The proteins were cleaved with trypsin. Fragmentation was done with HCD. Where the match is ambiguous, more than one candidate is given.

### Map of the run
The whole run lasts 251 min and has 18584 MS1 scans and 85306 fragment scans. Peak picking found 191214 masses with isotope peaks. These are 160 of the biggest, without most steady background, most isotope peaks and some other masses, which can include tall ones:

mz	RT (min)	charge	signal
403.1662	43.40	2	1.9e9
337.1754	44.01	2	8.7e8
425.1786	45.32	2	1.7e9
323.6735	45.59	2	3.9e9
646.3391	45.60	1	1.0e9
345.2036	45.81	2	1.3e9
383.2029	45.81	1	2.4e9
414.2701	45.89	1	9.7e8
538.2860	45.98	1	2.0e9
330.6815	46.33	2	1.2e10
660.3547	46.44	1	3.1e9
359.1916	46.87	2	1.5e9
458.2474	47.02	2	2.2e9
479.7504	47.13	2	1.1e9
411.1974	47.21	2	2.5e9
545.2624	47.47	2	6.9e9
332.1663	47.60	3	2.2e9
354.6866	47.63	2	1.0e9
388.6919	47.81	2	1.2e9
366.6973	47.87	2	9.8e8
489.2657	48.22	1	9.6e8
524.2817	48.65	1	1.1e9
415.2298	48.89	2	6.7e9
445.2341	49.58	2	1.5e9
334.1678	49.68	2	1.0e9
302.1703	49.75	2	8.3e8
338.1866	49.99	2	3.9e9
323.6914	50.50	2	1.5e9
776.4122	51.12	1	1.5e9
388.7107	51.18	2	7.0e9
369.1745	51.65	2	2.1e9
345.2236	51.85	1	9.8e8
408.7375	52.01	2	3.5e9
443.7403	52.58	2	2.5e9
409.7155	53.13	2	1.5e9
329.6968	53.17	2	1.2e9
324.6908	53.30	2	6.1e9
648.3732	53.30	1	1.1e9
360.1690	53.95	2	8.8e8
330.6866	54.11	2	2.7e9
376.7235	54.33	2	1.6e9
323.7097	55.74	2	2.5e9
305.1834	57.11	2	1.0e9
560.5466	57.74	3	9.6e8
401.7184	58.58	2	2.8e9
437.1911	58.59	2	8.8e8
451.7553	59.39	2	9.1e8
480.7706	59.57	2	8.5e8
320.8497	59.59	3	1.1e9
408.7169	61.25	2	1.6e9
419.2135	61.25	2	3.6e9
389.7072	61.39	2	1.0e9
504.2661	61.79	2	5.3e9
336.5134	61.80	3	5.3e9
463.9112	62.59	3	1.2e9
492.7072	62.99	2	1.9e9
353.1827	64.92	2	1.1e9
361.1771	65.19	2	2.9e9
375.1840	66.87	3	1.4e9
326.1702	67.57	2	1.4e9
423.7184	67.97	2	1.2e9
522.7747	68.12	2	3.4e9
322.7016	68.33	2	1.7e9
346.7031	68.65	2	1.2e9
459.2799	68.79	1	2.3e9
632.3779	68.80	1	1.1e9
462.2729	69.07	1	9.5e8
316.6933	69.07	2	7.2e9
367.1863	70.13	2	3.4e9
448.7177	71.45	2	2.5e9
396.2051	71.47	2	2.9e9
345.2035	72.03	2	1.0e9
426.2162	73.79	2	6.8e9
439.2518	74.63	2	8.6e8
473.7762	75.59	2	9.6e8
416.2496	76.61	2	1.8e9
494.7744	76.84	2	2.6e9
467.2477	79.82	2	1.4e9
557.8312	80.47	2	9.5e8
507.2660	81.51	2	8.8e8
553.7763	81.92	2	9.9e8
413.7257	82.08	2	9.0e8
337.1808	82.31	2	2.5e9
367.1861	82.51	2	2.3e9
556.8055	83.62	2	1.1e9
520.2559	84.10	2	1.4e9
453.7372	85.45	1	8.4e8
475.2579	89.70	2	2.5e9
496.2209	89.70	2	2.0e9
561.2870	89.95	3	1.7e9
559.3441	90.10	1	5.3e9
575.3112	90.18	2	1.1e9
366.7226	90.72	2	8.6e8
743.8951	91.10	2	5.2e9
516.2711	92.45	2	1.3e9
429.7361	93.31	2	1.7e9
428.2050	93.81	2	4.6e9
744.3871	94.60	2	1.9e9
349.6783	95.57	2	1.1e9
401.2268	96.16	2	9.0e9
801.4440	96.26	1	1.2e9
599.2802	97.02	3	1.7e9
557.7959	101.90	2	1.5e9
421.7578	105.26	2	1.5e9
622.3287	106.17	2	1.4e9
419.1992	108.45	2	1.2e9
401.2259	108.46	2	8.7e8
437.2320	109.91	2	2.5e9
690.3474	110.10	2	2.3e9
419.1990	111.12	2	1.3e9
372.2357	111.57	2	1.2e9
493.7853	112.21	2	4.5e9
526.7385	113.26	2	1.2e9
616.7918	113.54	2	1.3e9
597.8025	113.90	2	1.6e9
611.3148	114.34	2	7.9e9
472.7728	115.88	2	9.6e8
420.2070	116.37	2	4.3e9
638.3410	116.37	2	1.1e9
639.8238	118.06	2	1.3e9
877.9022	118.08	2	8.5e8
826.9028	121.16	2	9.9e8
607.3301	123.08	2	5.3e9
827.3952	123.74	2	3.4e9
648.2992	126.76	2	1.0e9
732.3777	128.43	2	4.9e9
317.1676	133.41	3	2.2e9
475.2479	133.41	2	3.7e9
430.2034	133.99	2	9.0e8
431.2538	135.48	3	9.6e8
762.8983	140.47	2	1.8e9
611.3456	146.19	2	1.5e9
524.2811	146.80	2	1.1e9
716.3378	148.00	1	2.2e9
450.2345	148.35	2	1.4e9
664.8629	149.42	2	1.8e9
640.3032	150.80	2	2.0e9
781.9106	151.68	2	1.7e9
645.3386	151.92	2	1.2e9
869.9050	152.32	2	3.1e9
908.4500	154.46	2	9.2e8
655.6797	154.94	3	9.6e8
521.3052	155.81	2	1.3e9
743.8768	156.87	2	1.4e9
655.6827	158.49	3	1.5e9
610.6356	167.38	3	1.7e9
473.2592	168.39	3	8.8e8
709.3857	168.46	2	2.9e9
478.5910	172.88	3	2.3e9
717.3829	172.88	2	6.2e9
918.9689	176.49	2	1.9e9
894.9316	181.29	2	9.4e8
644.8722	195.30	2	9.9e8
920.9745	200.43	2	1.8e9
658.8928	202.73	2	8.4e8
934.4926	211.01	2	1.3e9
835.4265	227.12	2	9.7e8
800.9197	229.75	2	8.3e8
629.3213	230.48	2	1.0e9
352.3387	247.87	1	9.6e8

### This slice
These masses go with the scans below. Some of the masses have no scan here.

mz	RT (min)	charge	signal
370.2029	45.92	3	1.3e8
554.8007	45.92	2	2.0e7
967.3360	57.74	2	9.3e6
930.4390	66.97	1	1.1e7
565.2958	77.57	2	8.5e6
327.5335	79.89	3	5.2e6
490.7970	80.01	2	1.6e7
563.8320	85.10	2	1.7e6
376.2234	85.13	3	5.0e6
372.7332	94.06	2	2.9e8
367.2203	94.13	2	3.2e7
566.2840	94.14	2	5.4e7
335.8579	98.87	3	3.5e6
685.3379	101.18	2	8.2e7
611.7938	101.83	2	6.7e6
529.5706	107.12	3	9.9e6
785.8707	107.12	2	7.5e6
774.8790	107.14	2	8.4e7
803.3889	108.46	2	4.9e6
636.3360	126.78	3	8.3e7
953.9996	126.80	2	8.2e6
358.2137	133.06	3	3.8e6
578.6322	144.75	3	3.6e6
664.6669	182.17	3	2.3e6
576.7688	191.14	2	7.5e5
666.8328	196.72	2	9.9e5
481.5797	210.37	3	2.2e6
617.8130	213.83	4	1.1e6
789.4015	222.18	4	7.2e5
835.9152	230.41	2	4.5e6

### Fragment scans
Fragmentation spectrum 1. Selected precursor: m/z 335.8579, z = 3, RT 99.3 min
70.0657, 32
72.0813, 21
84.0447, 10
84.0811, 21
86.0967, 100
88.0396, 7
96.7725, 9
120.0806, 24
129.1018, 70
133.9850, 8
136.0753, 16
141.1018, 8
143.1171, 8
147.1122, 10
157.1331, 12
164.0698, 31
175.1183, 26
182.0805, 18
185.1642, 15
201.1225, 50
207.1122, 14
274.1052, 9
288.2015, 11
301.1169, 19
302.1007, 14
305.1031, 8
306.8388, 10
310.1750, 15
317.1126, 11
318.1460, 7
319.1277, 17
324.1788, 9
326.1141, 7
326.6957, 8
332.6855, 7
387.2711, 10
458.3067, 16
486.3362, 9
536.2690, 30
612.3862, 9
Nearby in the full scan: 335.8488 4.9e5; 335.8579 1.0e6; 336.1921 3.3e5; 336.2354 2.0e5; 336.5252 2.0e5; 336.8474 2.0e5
Peptide call: unidentified

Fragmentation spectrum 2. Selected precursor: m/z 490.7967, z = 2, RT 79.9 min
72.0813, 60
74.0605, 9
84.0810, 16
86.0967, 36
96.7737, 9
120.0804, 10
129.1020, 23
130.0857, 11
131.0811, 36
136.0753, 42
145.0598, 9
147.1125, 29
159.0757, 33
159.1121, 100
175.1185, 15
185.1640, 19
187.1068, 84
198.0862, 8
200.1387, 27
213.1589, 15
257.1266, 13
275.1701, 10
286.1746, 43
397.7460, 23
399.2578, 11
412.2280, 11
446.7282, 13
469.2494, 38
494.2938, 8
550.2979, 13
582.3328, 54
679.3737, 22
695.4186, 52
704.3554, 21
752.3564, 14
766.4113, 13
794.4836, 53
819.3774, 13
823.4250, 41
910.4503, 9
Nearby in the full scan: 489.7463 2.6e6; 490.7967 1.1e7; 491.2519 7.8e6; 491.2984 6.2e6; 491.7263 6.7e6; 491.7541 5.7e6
Peptide call: SVVLLGHQK
Reliability: confident, 99%
Interpreted peaks: {"V immonium": 72.0813, "K-NH3 immonium": 84.0810, "L/I immonium": 86.0967, "y1-H2O": 129.1020, "y1-NH3": 130.0857, "y1": 147.1125, "a2": 159.1121, "VL-CO internal": 185.1640, "b2": 187.1068, "VL internal": 213.1589, "y2": 275.1701, "b3": 286.1746, "y7²⁺": 397.7460, "b4": 399.2578, "y3": 412.2280, "y4": 469.2494, "y5": 582.3328, "y6": 695.4186, "y7": 794.4836}

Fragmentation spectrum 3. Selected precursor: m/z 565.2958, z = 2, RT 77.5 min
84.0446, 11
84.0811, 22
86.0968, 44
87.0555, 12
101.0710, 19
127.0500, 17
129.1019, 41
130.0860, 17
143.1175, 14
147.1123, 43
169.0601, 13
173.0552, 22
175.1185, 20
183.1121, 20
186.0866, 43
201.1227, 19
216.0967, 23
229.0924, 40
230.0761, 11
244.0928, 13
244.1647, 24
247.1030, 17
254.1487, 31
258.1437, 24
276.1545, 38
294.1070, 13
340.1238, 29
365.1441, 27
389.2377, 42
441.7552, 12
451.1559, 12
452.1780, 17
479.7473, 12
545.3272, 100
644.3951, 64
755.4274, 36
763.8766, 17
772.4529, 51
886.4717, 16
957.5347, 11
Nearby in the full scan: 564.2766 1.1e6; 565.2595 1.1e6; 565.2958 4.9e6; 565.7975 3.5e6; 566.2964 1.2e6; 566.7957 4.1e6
Peptide call: GDGQQVGVIEK
Reliability: confident, 99%
Interpreted peaks: {"E-H2O immonium": 84.0446, "K-NH3 immonium": 84.0811, "L/I immonium": 86.0968, "Q immonium": 101.0710, "y1-H2O": 129.1019, "y1-NH3": 130.0860, "y1": 147.1123, "b2": 173.0552, "GQ internal": 186.0866, "b3": 230.0761, "y2-H2O": 258.1437, "y2": 276.1545, "b4-H2O": 340.1238, "y3": 389.2377, "y8-H2O²⁺": 441.7552, "y5": 545.3272, "y6": 644.3951, "y7-NH3": 755.4274, "y7": 772.4529, "y9": 957.5347}

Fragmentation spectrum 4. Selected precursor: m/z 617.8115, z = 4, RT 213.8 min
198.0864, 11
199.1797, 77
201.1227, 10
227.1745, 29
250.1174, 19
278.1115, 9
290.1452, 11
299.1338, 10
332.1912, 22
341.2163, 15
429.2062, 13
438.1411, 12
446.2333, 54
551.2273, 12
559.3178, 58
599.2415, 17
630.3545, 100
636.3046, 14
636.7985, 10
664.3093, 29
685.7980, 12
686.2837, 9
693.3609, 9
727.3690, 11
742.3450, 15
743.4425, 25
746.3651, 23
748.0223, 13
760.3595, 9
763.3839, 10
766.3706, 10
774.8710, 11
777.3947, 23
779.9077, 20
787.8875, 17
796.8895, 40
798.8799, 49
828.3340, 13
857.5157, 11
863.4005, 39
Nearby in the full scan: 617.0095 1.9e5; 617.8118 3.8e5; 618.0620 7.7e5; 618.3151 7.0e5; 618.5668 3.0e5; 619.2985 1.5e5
Peptide call: not identified

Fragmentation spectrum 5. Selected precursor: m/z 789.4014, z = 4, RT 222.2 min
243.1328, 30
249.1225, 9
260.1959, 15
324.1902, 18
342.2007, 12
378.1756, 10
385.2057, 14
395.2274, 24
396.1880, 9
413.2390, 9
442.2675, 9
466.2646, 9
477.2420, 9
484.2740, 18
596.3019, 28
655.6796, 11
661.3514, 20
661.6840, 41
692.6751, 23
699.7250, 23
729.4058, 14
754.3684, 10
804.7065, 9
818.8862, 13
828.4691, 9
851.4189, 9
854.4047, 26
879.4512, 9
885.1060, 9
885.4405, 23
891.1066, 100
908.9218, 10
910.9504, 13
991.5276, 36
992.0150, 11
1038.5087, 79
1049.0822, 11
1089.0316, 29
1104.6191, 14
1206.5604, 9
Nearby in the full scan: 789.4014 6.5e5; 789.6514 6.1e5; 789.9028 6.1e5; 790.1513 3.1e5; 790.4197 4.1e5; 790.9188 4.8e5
Peptide call: ELVAAPPNSVTPSALAESAAQMAHEHGLDLK
Reliability: probable, 90%
Interpreted peaks: {"b2": 243.1328, "y2": 260.1959, "b3-H2O": 324.1902, "b3": 342.2007, "SVTP internal": 385.2057, "b4-H2O": 395.2274, "PPNS internal": 396.1880, "b4": 413.2390, "b5-H2O": 466.2646, "b5": 484.2740, "PPNSVT internal": 596.3019, "y20³⁺": 692.6751, "y14²⁺": 754.3684, "y15²⁺": 818.8862, "y16²⁺": 854.4047, "b9": 879.4512, "y26³⁺": 891.1066, "y17²⁺": 910.9504, "y20²⁺": 1038.5087, "y21²⁺": 1089.0316}

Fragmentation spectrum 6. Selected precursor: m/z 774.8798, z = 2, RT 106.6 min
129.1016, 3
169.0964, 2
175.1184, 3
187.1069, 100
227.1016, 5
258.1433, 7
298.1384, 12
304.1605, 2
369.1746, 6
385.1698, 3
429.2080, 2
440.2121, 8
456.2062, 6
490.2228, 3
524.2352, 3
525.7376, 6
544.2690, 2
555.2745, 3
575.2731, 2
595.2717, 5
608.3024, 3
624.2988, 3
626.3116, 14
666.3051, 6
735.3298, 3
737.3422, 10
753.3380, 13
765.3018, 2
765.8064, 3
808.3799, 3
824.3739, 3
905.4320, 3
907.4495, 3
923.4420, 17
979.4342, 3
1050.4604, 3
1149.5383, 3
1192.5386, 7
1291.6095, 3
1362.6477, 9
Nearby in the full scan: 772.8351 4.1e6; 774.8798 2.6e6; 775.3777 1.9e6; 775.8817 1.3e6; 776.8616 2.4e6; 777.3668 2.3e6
Peptide call: VAPGTEAPAEPEAAAPA
Reliability: probable, 90%
Interpreted peaks: {"y2-H2O": 169.0964, "y2": 187.1069, "EP internal": 227.1016, "y3": 258.1433, "EAP internal": 298.1384, "EAPA internal": 369.1746, "PGTE internal": 385.1698, "PEAAA internal": 440.2121, "PGTEA internal": 456.2062, "PAEPE internal": 524.2352, "b6": 555.2745, "PAEPEA internal": 595.2717, "b7-H2O": 608.3024, "b7": 626.3116, "y8-H2O": 737.3422, "y9-H2O": 808.3799, "b10-H2O": 905.4320, "b10": 923.4420, "b12": 1149.5383, "b14": 1291.6095, "b15": 1362.6477}

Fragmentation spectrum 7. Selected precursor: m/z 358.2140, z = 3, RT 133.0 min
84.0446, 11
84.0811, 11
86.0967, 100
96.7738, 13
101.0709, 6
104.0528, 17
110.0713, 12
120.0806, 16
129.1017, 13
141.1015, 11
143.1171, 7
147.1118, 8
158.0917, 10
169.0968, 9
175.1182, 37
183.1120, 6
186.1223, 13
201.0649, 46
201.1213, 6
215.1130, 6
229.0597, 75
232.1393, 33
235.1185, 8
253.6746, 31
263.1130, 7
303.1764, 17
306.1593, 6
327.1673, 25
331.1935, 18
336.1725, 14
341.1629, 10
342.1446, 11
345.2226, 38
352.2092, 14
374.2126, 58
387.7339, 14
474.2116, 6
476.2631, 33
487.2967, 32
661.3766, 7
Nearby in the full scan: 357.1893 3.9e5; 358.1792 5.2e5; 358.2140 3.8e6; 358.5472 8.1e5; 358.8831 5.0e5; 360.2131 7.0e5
Peptide call: QGLLK(+57.02)MIGR
Reliability: likely, 75%
Interpreted peaks: {"Q-NH3 immonium": 84.0446, "L/I immonium": 86.0967, "a1": 101.0709, "M immonium": 104.0528, "a2": 158.0917, "y1": 175.1182, "y2-NH3": 215.1130, "y2": 232.1393, "y5²⁺": 331.1935, "y3": 345.2226, "precursor-H2O³⁺": 352.2092, "y6²⁺": 387.7339, "y4": 476.2631, "y5": 661.3766}

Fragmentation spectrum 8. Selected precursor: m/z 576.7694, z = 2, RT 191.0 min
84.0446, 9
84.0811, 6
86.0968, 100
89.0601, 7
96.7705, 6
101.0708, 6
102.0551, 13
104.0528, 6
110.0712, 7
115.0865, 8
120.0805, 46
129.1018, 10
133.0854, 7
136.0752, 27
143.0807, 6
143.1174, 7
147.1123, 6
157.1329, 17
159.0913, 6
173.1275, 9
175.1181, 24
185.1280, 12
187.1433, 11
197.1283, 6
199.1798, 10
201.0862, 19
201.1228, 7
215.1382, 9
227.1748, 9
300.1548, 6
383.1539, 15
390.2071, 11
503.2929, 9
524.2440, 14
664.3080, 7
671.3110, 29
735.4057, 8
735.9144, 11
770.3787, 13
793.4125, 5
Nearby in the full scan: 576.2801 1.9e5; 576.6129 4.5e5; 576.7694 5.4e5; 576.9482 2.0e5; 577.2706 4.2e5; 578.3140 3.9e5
Peptide call: (-17.03)-QAAEVFSFDR
Reliability: probable, 90%
Interpreted peaks: {"a1": 84.0446, "Q immonium": 101.0708, "E immonium": 102.0551, "F immonium": 120.0805, "y1": 175.1181, "AEV internal": 300.1548, "b4": 383.1539, "y4": 524.2440, "y5": 671.3110, "y6": 770.3787}

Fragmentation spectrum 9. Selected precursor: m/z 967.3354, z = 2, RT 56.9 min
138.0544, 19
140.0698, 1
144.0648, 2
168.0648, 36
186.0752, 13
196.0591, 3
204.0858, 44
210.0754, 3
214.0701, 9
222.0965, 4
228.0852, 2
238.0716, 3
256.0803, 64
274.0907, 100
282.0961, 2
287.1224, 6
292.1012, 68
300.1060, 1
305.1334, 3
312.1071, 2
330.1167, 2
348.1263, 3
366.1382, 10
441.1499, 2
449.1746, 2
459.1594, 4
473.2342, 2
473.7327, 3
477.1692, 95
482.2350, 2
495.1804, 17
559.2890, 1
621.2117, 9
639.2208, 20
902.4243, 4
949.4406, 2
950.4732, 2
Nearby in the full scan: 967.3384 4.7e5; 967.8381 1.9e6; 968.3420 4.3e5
Peptide call: no confident match

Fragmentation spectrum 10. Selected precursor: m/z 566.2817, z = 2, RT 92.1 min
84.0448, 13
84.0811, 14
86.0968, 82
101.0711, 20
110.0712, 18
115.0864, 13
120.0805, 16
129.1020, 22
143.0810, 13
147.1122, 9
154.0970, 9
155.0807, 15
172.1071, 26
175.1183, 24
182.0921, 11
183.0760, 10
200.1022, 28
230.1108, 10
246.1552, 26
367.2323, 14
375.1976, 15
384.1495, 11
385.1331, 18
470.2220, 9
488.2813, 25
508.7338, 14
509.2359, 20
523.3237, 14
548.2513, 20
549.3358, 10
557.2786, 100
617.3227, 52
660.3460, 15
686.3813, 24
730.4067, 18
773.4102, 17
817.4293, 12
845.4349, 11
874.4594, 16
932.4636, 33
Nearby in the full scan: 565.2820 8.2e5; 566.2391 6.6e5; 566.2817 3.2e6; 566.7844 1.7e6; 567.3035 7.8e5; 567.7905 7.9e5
Peptide call: QASDIEIEAR
Reliability: probable, 90%
Interpreted peaks: {"E-H2O immonium": 84.0448, "L/I immonium": 86.0968, "a1": 101.0711, "a2": 172.1071, "y1": 175.1183, "b2-H2O": 182.0921, "b2-NH3": 183.0760, "b2": 200.1022, "y2": 246.1552, "y3": 375.1976, "b4-H2O": 384.1495, "b4-NH3": 385.1331, "y4": 488.2813, "precursor-H2O²⁺": 557.2786, "y5": 617.3227, "y6": 730.4067, "y7": 845.4349, "y8": 932.4636}

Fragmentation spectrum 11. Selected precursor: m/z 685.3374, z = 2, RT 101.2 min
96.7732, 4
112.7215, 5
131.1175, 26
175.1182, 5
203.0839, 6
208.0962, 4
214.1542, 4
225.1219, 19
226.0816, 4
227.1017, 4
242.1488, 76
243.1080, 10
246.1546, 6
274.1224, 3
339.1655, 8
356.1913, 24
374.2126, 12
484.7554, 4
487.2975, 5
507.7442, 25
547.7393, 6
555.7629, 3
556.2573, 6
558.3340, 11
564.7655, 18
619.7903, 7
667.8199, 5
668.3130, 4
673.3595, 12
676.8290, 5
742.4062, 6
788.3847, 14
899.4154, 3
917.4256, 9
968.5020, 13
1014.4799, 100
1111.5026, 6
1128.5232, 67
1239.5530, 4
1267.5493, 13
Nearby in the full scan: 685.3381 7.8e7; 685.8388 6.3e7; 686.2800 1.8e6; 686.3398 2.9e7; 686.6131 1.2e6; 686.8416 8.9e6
Peptide call: LQNPEDDAIQAR
Reliability: confident, 99%
Interpreted peaks: {"y1": 175.1182, "a2": 214.1542, "b2-NH3": 225.1219, "PE internal": 227.1017, "b2": 242.1488, "QN internal": 243.1080, "y2": 246.1546, "b3-NH3": 339.1655, "b3": 356.1913, "y3": 374.2126, "y4": 487.2975, "y9²⁺": 507.7442, "y10-H2O²⁺": 555.7629, "y10-NH3²⁺": 556.2573, "y5": 558.3340, "y10²⁺": 564.7655, "y11-H2O²⁺": 619.7903, "y6": 673.3595, "precursor-NH3²⁺": 676.8290, "y7": 788.3847, "y8-H2O": 899.4154, "y8": 917.4256, "y9": 1014.4799, "y10-NH3": 1111.5026, "y10": 1128.5232, "y11-NH3": 1239.5530}

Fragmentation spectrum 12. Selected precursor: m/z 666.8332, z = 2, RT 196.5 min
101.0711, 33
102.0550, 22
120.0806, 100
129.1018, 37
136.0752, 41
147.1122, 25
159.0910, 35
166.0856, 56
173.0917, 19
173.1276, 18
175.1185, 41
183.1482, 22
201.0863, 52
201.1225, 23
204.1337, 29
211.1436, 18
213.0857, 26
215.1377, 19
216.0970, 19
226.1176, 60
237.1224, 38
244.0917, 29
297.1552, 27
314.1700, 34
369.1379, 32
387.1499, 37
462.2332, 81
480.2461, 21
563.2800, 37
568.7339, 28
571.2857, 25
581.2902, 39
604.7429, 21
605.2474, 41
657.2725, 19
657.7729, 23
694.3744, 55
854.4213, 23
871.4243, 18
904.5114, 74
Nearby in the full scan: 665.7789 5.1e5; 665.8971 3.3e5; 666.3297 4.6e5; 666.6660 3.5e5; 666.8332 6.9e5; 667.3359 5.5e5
Peptide call: AELWAAQTPQAF
Reliability: confident, 99%
Interpreted peaks: {"Q immonium": 101.0711, "E immonium": 102.0550, "F immonium": 120.0806, "W immonium": 159.0910, "y1": 166.0856, "a2": 173.0917, "b2": 201.0863, "y2": 237.1224, "PQA internal": 297.1552, "b3": 314.1700, "y4": 462.2332, "y5": 563.2800, "b5": 571.2857, "b8": 871.4243}

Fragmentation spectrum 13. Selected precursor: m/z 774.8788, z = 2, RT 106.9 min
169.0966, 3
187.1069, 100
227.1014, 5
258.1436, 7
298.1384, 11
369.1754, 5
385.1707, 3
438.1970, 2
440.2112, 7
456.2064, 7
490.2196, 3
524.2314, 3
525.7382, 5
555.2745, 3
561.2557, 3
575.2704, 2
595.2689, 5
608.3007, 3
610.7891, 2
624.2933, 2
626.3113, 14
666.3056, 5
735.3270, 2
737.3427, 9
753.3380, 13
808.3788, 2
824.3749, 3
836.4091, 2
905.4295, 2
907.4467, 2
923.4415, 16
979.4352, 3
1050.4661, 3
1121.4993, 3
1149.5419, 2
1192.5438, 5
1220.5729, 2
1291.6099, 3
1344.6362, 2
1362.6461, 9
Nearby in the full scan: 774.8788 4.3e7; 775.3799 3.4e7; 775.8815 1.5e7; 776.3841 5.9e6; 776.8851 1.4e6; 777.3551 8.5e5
The same precursor as scan 6 and at about the same time. Recurring here: scan 6's b6, b7, b10, b12, b14, b15, y2 and y3.
Peptide call: VAPGTEAPAEPEAAAPA
Reliability: probable, 90%
Interpreted peaks: {"y2-H2O": 169.0966, "y2": 187.1069, "EP internal": 227.1014, "y3": 258.1436, "EAP internal": 298.1384, "EAPA internal": 369.1754, "PGTE internal": 385.1707, "PEAAA internal": 440.2112, "PGTEA internal": 456.2064, "PAEPE internal": 524.2314, "b6": 555.2745, "PAEPEA internal": 595.2689, "b7-H2O": 608.3007, "b7": 626.3113, "y8-H2O": 737.3427, "y9-H2O": 808.3788, "b10-H2O": 905.4295, "b10": 923.4415, "b12": 1149.5419, "b13": 1220.5729, "b14": 1291.6099, "b15-H2O": 1344.6362, "b15": 1362.6461}

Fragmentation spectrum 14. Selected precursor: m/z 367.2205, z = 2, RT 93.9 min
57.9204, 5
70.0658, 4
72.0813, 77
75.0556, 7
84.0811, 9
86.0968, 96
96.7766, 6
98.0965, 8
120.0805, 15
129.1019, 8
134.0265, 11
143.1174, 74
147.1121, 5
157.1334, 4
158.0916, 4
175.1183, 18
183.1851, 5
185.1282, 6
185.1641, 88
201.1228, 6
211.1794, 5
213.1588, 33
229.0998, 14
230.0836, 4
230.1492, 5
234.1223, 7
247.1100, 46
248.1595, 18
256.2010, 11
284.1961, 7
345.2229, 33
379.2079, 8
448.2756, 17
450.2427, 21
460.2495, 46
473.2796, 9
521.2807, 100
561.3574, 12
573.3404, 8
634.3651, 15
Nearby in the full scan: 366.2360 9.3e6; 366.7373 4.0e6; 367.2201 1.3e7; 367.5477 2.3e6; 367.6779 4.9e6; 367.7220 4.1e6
Peptide call: VLAAGFR
Reliability: confident, 98%
Interpreted peaks: {"V immonium": 72.0813, "L/I immonium": 86.0968, "F immonium": 120.0805, "LA-CO internal": 157.1334, "y1-NH3": 158.0916, "y1": 175.1183, "LA internal": 185.1282, "a2": 185.1641, "b2": 213.1588, "a3": 256.2010, "b3": 284.1961, "y3": 379.2079, "y4": 450.2427, "y5": 521.2807, "y6": 634.3651}

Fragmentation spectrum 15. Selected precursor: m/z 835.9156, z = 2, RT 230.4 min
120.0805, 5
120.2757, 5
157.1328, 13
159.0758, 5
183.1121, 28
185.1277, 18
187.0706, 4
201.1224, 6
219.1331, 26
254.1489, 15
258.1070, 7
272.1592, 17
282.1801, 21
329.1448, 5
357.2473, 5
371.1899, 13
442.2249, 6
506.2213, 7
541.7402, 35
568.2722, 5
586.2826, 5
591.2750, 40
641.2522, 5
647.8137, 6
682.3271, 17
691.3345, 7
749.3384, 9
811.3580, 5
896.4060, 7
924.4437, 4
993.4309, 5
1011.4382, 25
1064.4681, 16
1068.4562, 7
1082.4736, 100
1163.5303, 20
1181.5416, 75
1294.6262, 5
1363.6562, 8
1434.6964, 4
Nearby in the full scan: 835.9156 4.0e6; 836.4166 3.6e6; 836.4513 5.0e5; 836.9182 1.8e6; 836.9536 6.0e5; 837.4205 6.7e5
Peptide call: LAGEAGSYFDAVISAIS
Reliability: confident, 99%
Interpreted peaks: {"F immonium": 120.0805, "a2": 157.1328, "SA internal": 159.0758, "b2": 185.1277, "GE internal": 187.0706, "y2-H2O": 201.1224, "y2": 219.1331, "AGE internal": 258.1070, "y3-H2O": 272.1592, "AGEA internal": 329.1448, "b4": 371.1899, "b5": 442.2249, "b7-H2O": 568.2722, "b7": 586.2826, "b8": 749.3384, "b9": 896.4060, "b10-H2O": 993.4309, "b10": 1011.4382, "b11-H2O": 1064.4681, "b11": 1082.4736, "b12-H2O": 1163.5303, "b12": 1181.5416, "b13": 1294.6262, "b14-H2O": 1363.6562}

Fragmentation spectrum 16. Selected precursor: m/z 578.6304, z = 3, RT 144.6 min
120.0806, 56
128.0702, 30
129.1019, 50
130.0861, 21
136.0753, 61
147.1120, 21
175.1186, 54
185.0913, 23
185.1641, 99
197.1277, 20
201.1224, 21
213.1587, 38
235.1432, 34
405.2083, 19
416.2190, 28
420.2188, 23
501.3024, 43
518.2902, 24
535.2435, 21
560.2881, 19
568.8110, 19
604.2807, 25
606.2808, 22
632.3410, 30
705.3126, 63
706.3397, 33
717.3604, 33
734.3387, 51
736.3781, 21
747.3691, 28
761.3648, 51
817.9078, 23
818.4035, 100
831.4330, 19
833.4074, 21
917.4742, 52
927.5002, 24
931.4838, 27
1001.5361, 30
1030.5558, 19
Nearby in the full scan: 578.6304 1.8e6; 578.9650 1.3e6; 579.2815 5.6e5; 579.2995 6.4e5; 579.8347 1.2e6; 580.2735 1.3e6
Peptide call: VLTTEC(+57.02)IVADMPEKK
Reliability: confident, 99%
Interpreted peaks: {"y1-H2O": 129.1019, "y1-NH3": 130.0861, "y1": 147.1120, "a2": 185.1641, "b2": 213.1587, "y4": 501.3024, "y5": 632.3410, "y6": 747.3691, "y13²⁺": 761.3648, "y14²⁺": 817.9078, "y7": 818.4035, "y8": 917.4742, "y9": 1030.5558}

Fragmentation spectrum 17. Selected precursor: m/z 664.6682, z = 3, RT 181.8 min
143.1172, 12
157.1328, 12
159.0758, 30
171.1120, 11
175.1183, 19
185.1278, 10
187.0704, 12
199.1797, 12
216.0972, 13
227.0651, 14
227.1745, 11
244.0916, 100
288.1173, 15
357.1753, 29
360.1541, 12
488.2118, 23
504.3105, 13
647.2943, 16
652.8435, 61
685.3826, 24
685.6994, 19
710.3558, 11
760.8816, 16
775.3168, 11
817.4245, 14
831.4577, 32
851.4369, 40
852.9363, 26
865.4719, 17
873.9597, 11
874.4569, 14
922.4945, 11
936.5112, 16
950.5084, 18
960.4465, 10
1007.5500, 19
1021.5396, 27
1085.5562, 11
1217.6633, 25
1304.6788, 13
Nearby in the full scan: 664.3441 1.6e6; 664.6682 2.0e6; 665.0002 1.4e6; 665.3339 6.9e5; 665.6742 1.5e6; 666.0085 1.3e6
Peptide call: TGEPFDQPVAVGYSHFLK
Reliability: probable, 90%
Interpreted peaks: {"b2": 159.0758, "b3": 288.1173, "PFD internal": 360.1541, "PFDQ internal": 488.2118, "b7": 775.3168, "y7": 851.4369, "y15²⁺": 852.9363, "y8": 950.5084, "y9": 1021.5396, "y11": 1217.6633}

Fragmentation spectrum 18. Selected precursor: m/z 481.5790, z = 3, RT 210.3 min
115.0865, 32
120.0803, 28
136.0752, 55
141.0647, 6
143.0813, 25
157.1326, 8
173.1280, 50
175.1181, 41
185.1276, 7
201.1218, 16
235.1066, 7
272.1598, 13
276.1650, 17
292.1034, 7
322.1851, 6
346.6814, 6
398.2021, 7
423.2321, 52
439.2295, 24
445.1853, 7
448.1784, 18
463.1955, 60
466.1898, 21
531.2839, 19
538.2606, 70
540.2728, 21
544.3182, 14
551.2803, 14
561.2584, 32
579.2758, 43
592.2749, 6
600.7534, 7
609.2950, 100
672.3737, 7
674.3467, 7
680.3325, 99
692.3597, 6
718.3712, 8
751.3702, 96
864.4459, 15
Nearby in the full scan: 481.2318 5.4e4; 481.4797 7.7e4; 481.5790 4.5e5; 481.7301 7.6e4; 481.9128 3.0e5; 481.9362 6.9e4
Peptide call: SGYSALIAAADTFR
Reliability: confident, 99%
Interpreted peaks: {"AA-CO internal": 115.0865, "F immonium": 120.0803, "Y immonium": 136.0752, "AA internal": 143.0813, "AL-CO internal": 157.1326, "y1": 175.1181, "AL internal": 185.1276, "SAL internal": 272.1598, "y2": 322.1851, "y3": 423.2321, "b5-H2O": 448.1784, "b5": 466.1898, "y4": 538.2606, "a6": 551.2803, "b6-H2O": 561.2584, "b6": 579.2758, "y5-NH3": 592.2749, "y5": 609.2950, "b7-H2O": 674.3467, "y6": 680.3325, "b7": 692.3597, "y7": 751.3702, "y8": 864.4459}

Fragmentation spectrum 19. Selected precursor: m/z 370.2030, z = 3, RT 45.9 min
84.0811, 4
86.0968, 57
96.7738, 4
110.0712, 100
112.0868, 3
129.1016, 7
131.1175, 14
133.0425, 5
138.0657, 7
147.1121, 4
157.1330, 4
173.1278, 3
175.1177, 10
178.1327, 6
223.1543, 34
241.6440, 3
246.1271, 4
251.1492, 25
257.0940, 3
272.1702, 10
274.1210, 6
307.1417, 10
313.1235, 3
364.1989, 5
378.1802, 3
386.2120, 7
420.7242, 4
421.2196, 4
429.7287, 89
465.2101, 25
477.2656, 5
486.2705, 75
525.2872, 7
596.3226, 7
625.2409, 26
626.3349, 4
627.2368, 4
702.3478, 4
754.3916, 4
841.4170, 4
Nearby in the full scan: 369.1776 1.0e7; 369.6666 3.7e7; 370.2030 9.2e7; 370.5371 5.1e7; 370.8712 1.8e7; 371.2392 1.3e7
Peptide call: HLSGTANRPR
Reliability: confident, 99%
Interpreted peaks: {"L/I immonium": 86.0968, "H immonium": 110.0712, "R-NH3 immonium": 112.0868, "y1": 175.1177, "a2": 223.1543, "b2": 251.1492, "y2": 272.1702, "precursor-H2O³⁺": 364.1989, "y7²⁺": 386.2120, "y8-H2O²⁺": 420.7242, "y8-NH3²⁺": 421.2196, "y8²⁺": 429.7287, "y9-H2O²⁺": 477.2656, "y9²⁺": 486.2705, "y4-NH3": 525.2872, "y5-NH3": 596.3226, "y7-NH3": 754.3916, "y8-NH3": 841.4170}

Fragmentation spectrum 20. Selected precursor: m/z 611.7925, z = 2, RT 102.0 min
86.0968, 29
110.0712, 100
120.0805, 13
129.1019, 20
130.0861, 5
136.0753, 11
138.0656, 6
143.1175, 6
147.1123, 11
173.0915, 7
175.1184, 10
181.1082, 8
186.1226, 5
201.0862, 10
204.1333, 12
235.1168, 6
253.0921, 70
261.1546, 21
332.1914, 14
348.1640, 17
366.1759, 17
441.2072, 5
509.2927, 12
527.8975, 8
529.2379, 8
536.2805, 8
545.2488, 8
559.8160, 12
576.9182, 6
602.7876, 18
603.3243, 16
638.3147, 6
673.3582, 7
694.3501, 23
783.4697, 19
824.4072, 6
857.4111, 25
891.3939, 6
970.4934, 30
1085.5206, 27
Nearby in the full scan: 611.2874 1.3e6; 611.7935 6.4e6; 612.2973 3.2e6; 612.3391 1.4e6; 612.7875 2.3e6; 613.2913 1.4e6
Peptide call: HDLYGTGFAGGK
Reliability: confident, 99%
Interpreted peaks: {"L/I immonium": 86.0968, "H immonium": 110.0712, "F immonium": 120.0805, "y1-H2O": 129.1019, "y1-NH3": 130.0861, "Y immonium": 136.0753, "y1": 147.1123, "y2-H2O": 186.1226, "y2": 204.1333, "b2": 253.0921, "y3": 261.1546, "y4": 332.1914, "b3-H2O": 348.1640, "b3": 366.1759, "b4": 529.2379, "y6": 536.2805, "precursor-H2O²⁺": 602.7876, "y8": 694.3501, "y9": 857.4111, "b8": 891.3939, "y10": 970.4934, "y11": 1085.5206}

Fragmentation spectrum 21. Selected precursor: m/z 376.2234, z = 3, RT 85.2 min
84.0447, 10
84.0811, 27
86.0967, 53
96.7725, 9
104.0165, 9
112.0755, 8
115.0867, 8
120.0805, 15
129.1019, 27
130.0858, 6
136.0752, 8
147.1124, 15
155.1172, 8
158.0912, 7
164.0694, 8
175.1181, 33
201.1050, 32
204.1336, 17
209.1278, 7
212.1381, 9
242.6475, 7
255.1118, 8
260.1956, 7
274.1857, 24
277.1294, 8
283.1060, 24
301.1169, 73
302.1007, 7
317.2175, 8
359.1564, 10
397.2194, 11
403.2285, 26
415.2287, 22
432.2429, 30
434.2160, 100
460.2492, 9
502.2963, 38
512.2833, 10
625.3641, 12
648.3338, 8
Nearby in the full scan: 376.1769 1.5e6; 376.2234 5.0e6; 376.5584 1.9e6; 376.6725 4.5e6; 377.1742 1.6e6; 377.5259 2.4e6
Peptide call: KNATPLVEVR
Reliability: confident, 99%
Interpreted peaks: {"E-H2O immonium": 84.0447, "K-NH3 immonium": 84.0811, "L/I immonium": 86.0967, "y1-NH3": 158.0912, "y1": 175.1181, "y4-H2O²⁺": 242.6475, "y2": 274.1857, "b4-H2O": 397.2194, "y3": 403.2285, "b4": 415.2287, "y4": 502.2963, "b5": 512.2833, "b6": 625.3641}

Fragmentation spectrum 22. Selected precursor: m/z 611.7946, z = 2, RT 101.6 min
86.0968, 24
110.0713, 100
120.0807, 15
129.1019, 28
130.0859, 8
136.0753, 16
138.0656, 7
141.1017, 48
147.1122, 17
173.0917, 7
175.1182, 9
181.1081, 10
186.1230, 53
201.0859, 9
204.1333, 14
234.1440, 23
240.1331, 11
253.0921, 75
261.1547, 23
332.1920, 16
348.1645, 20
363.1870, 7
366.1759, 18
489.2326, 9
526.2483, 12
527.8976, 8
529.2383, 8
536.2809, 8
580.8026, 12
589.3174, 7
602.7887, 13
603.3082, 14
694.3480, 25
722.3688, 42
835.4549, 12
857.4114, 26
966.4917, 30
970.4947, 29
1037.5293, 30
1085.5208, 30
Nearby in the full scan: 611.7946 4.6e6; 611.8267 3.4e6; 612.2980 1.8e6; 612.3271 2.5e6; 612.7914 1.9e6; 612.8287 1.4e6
The same precursor as scan 20 and at about the same time. The peaks in common include scan 20's y2, y3, y4, y6, y8, y9, y10 and y11.
Peptide call: HDLYGTGFAGGK
Reliability: confident, 99%
Interpreted peaks: {"L/I immonium": 86.0968, "H immonium": 110.0713, "F immonium": 120.0807, "y1-H2O": 129.1019, "y1-NH3": 130.0859, "Y immonium": 136.0753, "y1": 147.1122, "y2-H2O": 186.1230, "y2": 204.1333, "b2": 253.0921, "y3": 261.1547, "y4": 332.1920, "b3-H2O": 348.1645, "b3": 366.1759, "b4": 529.2383, "y6": 536.2809, "precursor-H2O²⁺": 602.7887, "y8": 694.3480, "y9": 857.4114, "y10": 970.4947, "y11": 1085.5208}

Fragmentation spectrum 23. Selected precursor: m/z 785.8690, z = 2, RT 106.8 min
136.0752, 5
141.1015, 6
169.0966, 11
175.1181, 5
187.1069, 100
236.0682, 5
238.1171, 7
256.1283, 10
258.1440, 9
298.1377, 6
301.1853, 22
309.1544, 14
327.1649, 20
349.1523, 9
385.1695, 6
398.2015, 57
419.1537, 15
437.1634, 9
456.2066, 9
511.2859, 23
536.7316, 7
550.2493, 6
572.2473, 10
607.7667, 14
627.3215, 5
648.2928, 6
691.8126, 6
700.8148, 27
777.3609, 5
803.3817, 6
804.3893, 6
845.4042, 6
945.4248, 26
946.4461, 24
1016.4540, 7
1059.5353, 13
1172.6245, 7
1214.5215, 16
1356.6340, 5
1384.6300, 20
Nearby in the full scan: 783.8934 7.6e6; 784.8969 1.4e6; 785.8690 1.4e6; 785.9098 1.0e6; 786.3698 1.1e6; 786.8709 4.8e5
Peptide call: VAPGTEAPAEPEAAAPA + a sodium ion in place of a proton (+21.982 Da) (site open)
Reliability: possible, 40%
Interpreted peaks: {"y2-H2O": 169.0966, "y2": 187.1069, "PGT-H2O internal": 238.1171, "PGT internal": 256.1283, "y3": 258.1440, "PAE internal": 298.1377, "APGT internal": 327.1649, "b7": 648.2928, "precursor-NH3²⁺": 777.3609, "b10": 945.4248, "a15": 1356.6340, "b15": 1384.6300}

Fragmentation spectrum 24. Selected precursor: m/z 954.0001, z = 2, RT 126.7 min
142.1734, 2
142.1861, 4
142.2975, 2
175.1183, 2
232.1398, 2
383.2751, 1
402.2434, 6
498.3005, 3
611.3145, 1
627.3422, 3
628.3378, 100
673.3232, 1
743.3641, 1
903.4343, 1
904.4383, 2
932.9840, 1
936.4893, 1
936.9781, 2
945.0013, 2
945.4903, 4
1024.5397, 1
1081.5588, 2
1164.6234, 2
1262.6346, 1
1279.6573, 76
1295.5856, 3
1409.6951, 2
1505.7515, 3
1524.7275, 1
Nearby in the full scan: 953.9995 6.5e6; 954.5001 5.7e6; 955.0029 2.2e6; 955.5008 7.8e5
Peptide call: LIRDEQAGPLADPEAVGR
Reliability: confident, 99%
Interpreted peaks: {"y1": 175.1183, "y2": 232.1398, "b3": 383.2751, "y4": 402.2434, "b4": 498.3005, "y6-NH3": 611.3145, "b5": 627.3422, "y6": 628.3378, "y7": 743.3641, "precursor-H2O²⁺": 945.0013, "precursor-NH3²⁺": 945.4903, "y10": 1024.5397, "y11": 1081.5588, "b11": 1164.6234, "b12-NH3": 1262.6346, "b12": 1279.6573, "y14": 1409.6951, "b14": 1505.7515, "y15": 1524.7275}

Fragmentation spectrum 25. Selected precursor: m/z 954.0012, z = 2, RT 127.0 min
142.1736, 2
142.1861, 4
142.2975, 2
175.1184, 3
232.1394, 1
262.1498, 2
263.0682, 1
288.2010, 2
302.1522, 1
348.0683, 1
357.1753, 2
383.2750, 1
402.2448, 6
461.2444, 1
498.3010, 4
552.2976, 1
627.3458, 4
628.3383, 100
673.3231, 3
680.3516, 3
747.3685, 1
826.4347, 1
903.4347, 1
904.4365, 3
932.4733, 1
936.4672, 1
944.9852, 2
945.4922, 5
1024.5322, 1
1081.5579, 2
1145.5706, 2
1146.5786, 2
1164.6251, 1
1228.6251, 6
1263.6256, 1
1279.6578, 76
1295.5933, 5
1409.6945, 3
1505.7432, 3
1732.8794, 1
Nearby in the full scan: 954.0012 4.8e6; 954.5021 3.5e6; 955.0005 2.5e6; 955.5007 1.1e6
Same precursor as scan 24 and at about the same time. Shared peaks include scan 24's b14, y1, y2, y4, y6, y10, y11 and y14.
Peptide call: LIRDEQAGPLADPEAVGR
Reliability: confident, 99%
Interpreted peaks: {"y1": 175.1184, "y2": 232.1394, "EAVG internal": 357.1753, "b3": 383.2750, "y4": 402.2448, "b4": 498.3010, "b5": 627.3458, "y6": 628.3383, "b13-NH3²⁺": 680.3516, "b7": 826.4347, "precursor-H2O²⁺": 944.9852, "precursor-NH3²⁺": 945.4922, "y10": 1024.5322, "y11": 1081.5579, "b11": 1164.6251, "y13-NH3": 1263.6256, "b12": 1279.6578, "y14": 1409.6945, "b14": 1505.7432, "b17": 1732.8794}

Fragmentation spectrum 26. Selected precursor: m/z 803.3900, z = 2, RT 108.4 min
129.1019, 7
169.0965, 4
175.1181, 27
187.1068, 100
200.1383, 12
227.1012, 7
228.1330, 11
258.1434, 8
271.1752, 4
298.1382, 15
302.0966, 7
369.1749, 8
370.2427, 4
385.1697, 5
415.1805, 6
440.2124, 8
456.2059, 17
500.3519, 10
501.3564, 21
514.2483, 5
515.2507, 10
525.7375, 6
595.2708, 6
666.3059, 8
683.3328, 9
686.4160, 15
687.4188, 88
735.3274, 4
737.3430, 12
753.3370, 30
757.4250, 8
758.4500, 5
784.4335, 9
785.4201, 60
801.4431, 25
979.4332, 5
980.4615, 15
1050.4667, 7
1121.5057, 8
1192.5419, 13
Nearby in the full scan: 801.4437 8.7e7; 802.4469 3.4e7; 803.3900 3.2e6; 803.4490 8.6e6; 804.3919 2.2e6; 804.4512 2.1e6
Peptide call: (+57.02)-VAPGTEAPAEPEAAAPA
Reliability: unlikely, 35%
Interpreted peaks: {"a1": 129.1019, "y2-H2O": 169.0965, "y2": 187.1068, "a2": 200.1383, "b2": 228.1330, "y3": 258.1434, "EAP internal": 298.1382, "EAPA internal": 369.1749, "PGTE internal": 385.1697, "PEAAA internal": 440.2124, "PGTEA internal": 456.2059, "PAEPEA internal": 595.2708, "b7": 683.3328, "y8-H2O": 737.3430, "b10": 980.4615}

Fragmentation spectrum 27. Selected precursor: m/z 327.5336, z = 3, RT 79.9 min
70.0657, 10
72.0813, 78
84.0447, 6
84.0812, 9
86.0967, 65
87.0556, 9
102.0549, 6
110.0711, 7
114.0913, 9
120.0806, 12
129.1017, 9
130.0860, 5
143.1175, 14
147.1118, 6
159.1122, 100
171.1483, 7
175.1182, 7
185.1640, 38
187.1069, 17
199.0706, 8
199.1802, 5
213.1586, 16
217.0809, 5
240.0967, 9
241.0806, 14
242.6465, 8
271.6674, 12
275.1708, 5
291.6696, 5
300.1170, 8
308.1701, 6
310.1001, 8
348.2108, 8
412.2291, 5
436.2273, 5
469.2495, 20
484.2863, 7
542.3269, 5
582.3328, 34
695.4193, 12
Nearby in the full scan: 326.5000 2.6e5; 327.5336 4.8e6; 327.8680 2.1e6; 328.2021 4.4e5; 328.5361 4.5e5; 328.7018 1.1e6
Same neutral mass as scan 2, at another charge and at about the same time. Shared peaks include that scan's b2, y1, y2, y3, y4, y5 and y6.
Peptide call: SVVLLGHQK
Reliability: confident, 99%
Interpreted peaks: {"V immonium": 72.0813, "Q-NH3 immonium": 84.0447, "K-NH3 immonium": 84.0812, "L/I immonium": 86.0967, "H immonium": 110.0711, "y1-H2O": 129.1017, "y1-NH3": 130.0860, "y1": 147.1118, "a2": 159.1122, "VL-CO internal": 185.1640, "b2": 187.1069, "VL internal": 213.1586, "y2": 275.1708, "y5²⁺": 291.6696, "LGH internal": 308.1701, "y6²⁺": 348.2108, "y3": 412.2291, "LGHQ internal": 436.2273, "y4": 469.2495, "y5": 582.3328, "y6": 695.4193}

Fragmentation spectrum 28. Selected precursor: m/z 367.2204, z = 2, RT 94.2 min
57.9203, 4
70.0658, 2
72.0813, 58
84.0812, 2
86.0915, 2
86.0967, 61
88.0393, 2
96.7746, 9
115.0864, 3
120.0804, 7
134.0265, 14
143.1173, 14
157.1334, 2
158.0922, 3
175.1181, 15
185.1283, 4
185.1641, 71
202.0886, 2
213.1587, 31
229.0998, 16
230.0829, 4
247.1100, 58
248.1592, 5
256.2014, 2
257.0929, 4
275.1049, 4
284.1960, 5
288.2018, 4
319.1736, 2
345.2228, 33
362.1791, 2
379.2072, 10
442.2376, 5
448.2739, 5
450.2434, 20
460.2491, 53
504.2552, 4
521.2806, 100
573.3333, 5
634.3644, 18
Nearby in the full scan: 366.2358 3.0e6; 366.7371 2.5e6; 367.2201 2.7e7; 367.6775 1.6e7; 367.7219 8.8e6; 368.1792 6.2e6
The same precursor as scan 14 and at about the same time. Recurring here: that scan's b2, b3, y1, y3, y4, y5 and y6.
Peptide call: VLAAGFR
Reliability: confident, 99%
Interpreted peaks: {"V immonium": 72.0813, "L/I immonium": 86.0967, "F immonium": 120.0804, "LA-CO internal": 157.1334, "y1-NH3": 158.0922, "y1": 175.1181, "LA internal": 185.1283, "a2": 185.1641, "b2": 213.1587, "a3": 256.2014, "b3": 284.1960, "y3-NH3": 362.1791, "y3": 379.2072, "y4": 450.2434, "y5-NH3": 504.2552, "y5": 521.2806, "y6": 634.3644}

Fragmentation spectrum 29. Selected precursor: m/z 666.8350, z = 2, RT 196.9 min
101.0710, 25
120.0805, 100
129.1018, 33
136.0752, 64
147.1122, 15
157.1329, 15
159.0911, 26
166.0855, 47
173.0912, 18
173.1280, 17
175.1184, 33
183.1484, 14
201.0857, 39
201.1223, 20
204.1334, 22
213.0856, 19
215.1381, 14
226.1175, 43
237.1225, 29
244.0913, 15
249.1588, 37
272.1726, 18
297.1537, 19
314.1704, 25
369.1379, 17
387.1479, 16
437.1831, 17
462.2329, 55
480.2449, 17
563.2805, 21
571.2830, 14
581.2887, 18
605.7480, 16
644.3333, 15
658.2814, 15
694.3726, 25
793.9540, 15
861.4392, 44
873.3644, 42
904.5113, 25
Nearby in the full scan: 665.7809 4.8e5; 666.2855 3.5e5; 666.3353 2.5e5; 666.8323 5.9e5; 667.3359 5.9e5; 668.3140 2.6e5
Same precursor as scan 12 and at about the same time. The peaks in common include that scan's b2, b3, b5, y1, y2, y4 and y5.
Peptide call: AELWAAQTPQAF
Reliability: confident, 99%
Interpreted peaks: {"Q immonium": 101.0710, "F immonium": 120.0805, "W immonium": 159.0911, "y1": 166.0855, "a2": 173.0912, "b2": 201.0857, "y2": 237.1225, "PQA internal": 297.1537, "b3": 314.1704, "y4": 462.2329, "y5": 563.2805, "b5": 571.2830}

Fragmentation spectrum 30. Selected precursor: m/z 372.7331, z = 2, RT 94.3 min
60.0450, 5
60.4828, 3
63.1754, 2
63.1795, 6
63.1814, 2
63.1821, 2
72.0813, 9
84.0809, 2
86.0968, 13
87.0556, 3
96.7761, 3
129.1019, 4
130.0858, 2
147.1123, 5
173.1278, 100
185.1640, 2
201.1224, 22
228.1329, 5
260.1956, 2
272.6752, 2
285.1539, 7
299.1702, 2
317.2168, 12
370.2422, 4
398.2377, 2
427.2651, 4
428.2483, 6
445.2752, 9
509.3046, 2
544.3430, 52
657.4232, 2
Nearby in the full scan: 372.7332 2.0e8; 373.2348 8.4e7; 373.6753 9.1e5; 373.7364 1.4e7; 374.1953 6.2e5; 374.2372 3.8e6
Peptide call: SLVQGLK
Reliability: confident, 99%
Interpreted peaks: {"a1": 60.0450, "V immonium": 72.0813, "K-NH3 immonium": 84.0809, "L/I immonium": 86.0968, "y1-H2O": 129.1019, "y1-NH3": 130.0858, "y1": 147.1123, "a2": 173.1278, "b2": 201.1224, "VQ internal": 228.1329, "y2": 260.1956, "y5²⁺": 272.6752, "VQG internal": 285.1539, "QGL internal": 299.1702, "y3": 317.2168, "LVQG internal": 398.2377, "y4-H2O": 427.2651, "b4": 428.2483, "y4": 445.2752, "y5": 544.3430, "y6": 657.4232}

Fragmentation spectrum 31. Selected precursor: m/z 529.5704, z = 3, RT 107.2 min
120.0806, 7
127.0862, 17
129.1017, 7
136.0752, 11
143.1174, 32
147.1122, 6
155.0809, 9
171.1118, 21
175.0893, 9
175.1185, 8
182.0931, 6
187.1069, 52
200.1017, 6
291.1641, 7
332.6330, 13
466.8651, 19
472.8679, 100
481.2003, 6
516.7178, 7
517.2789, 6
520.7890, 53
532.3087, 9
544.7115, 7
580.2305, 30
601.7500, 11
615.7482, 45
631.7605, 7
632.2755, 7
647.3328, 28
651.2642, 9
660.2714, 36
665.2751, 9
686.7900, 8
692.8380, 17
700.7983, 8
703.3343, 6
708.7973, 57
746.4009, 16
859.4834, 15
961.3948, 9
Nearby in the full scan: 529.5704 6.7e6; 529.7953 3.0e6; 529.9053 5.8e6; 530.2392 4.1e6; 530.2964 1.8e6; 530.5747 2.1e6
Peptide call: VAPGTEAPAEPEAAAPA with a calcium ion in place of two protons (+37.947 Da); the site is not settled
Reliability: possible, 40%
Interpreted peaks: {"a2": 143.1174, "b2": 171.1118, "y2": 187.1069, "y15³⁺": 472.8679, "y10": 961.3948}

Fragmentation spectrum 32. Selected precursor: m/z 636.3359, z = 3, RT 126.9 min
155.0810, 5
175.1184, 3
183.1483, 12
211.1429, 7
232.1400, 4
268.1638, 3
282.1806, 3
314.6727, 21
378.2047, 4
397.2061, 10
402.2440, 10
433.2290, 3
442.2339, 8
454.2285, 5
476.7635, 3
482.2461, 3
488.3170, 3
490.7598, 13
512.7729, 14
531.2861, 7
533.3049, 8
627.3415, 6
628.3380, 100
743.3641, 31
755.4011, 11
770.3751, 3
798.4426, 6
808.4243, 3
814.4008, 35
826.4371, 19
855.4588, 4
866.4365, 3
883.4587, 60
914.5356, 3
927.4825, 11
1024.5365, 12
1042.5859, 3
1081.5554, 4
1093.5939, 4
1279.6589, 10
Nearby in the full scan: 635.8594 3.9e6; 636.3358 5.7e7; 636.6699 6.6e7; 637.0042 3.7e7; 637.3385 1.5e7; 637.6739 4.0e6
The same neutral mass as scan 24, in a different charge state and at about the same time. Shared peaks include that scan's b12, y1, y2, y4, y6, y7, y10 and y11.
Peptide call: LIRDEQAGPLADPEAVGR
Reliability: confident, 99%
Interpreted peaks: {"GP internal": 155.0810, "y1": 175.1184, "PL-CO internal": 183.1483, "PL internal": 211.1429, "y2": 232.1400, "GPL internal": 268.1638, "PLA internal": 282.1806, "y6²⁺": 314.6727, "b6²⁺": 378.2047, "PLAD internal": 397.2061, "y4": 402.2440, "b8-H2O²⁺": 433.2290, "b8²⁺": 442.2339, "PEAVG internal": 454.2285, "b9-NH3²⁺": 482.2461, "b9²⁺": 490.7598, "y10²⁺": 512.7729, "y5": 531.2861, "b5": 627.3415, "y6": 628.3380, "y7": 743.3641, "b6": 755.4011, "a7": 798.4426, "b7-H2O": 808.4243, "y8": 814.4008, "b7": 826.4371, "a8": 855.4588, "b8-NH3": 866.4365, "b8": 883.4587, "y9": 927.4825, "y10": 1024.5365, "y11": 1081.5554, "b10": 1093.5939, "b12": 1279.6589}

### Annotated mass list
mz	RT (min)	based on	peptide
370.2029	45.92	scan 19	HLSGTANRPR
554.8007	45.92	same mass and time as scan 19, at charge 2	HLSGTANRPR
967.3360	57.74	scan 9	unassigned
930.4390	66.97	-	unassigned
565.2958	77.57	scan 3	GDGQQVGVIEK
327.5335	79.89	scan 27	SVVLLGHQK
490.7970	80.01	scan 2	SVVLLGHQK
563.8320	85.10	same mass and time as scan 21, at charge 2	KNATPLVEVR
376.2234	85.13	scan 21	KNATPLVEVR
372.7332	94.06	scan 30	SLVQGLK
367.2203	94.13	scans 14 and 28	VLAAGFR
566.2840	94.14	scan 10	QASDIEIEAR
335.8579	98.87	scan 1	unassigned
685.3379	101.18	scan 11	LQNPEDDAIQAR
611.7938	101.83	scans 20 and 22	HDLYGTGFAGGK
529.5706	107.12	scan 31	VAPGTEAPAEPEAAAPA, carrying a calcium ion in place of two protons (+37.947 Da) at an undetermined site (only a guess)
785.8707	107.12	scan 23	VAPGTEAPAEPEAAAPA + a sodium ion in place of a proton (+21.982 Da) (site open) (only a guess)
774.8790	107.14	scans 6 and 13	VAPGTEAPAEPEAAAPA
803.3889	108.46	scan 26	(+57.02)-VAPGTEAPAEPEAAAPA (only a guess)
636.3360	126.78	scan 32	LIRDEQAGPLADPEAVGR
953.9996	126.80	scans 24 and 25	LIRDEQAGPLADPEAVGR
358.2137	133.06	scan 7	QGLLK(+57.02)MIGR (uncertain)
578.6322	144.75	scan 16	VLTTEC(+57.02)IVADMPEKK
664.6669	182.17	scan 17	TGEPFDQPVAVGYSHFLK
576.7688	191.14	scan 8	(-17.03)-QAAEVFSFDR
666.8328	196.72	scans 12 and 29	AELWAAQTPQAF
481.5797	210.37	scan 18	SGYSALIAAADTFR
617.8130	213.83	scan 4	unassigned
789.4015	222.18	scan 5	ELVAAPPNSVTPSALAESAAQMAHEHGLDLK
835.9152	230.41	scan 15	LAGEAGSYFDAVISAIS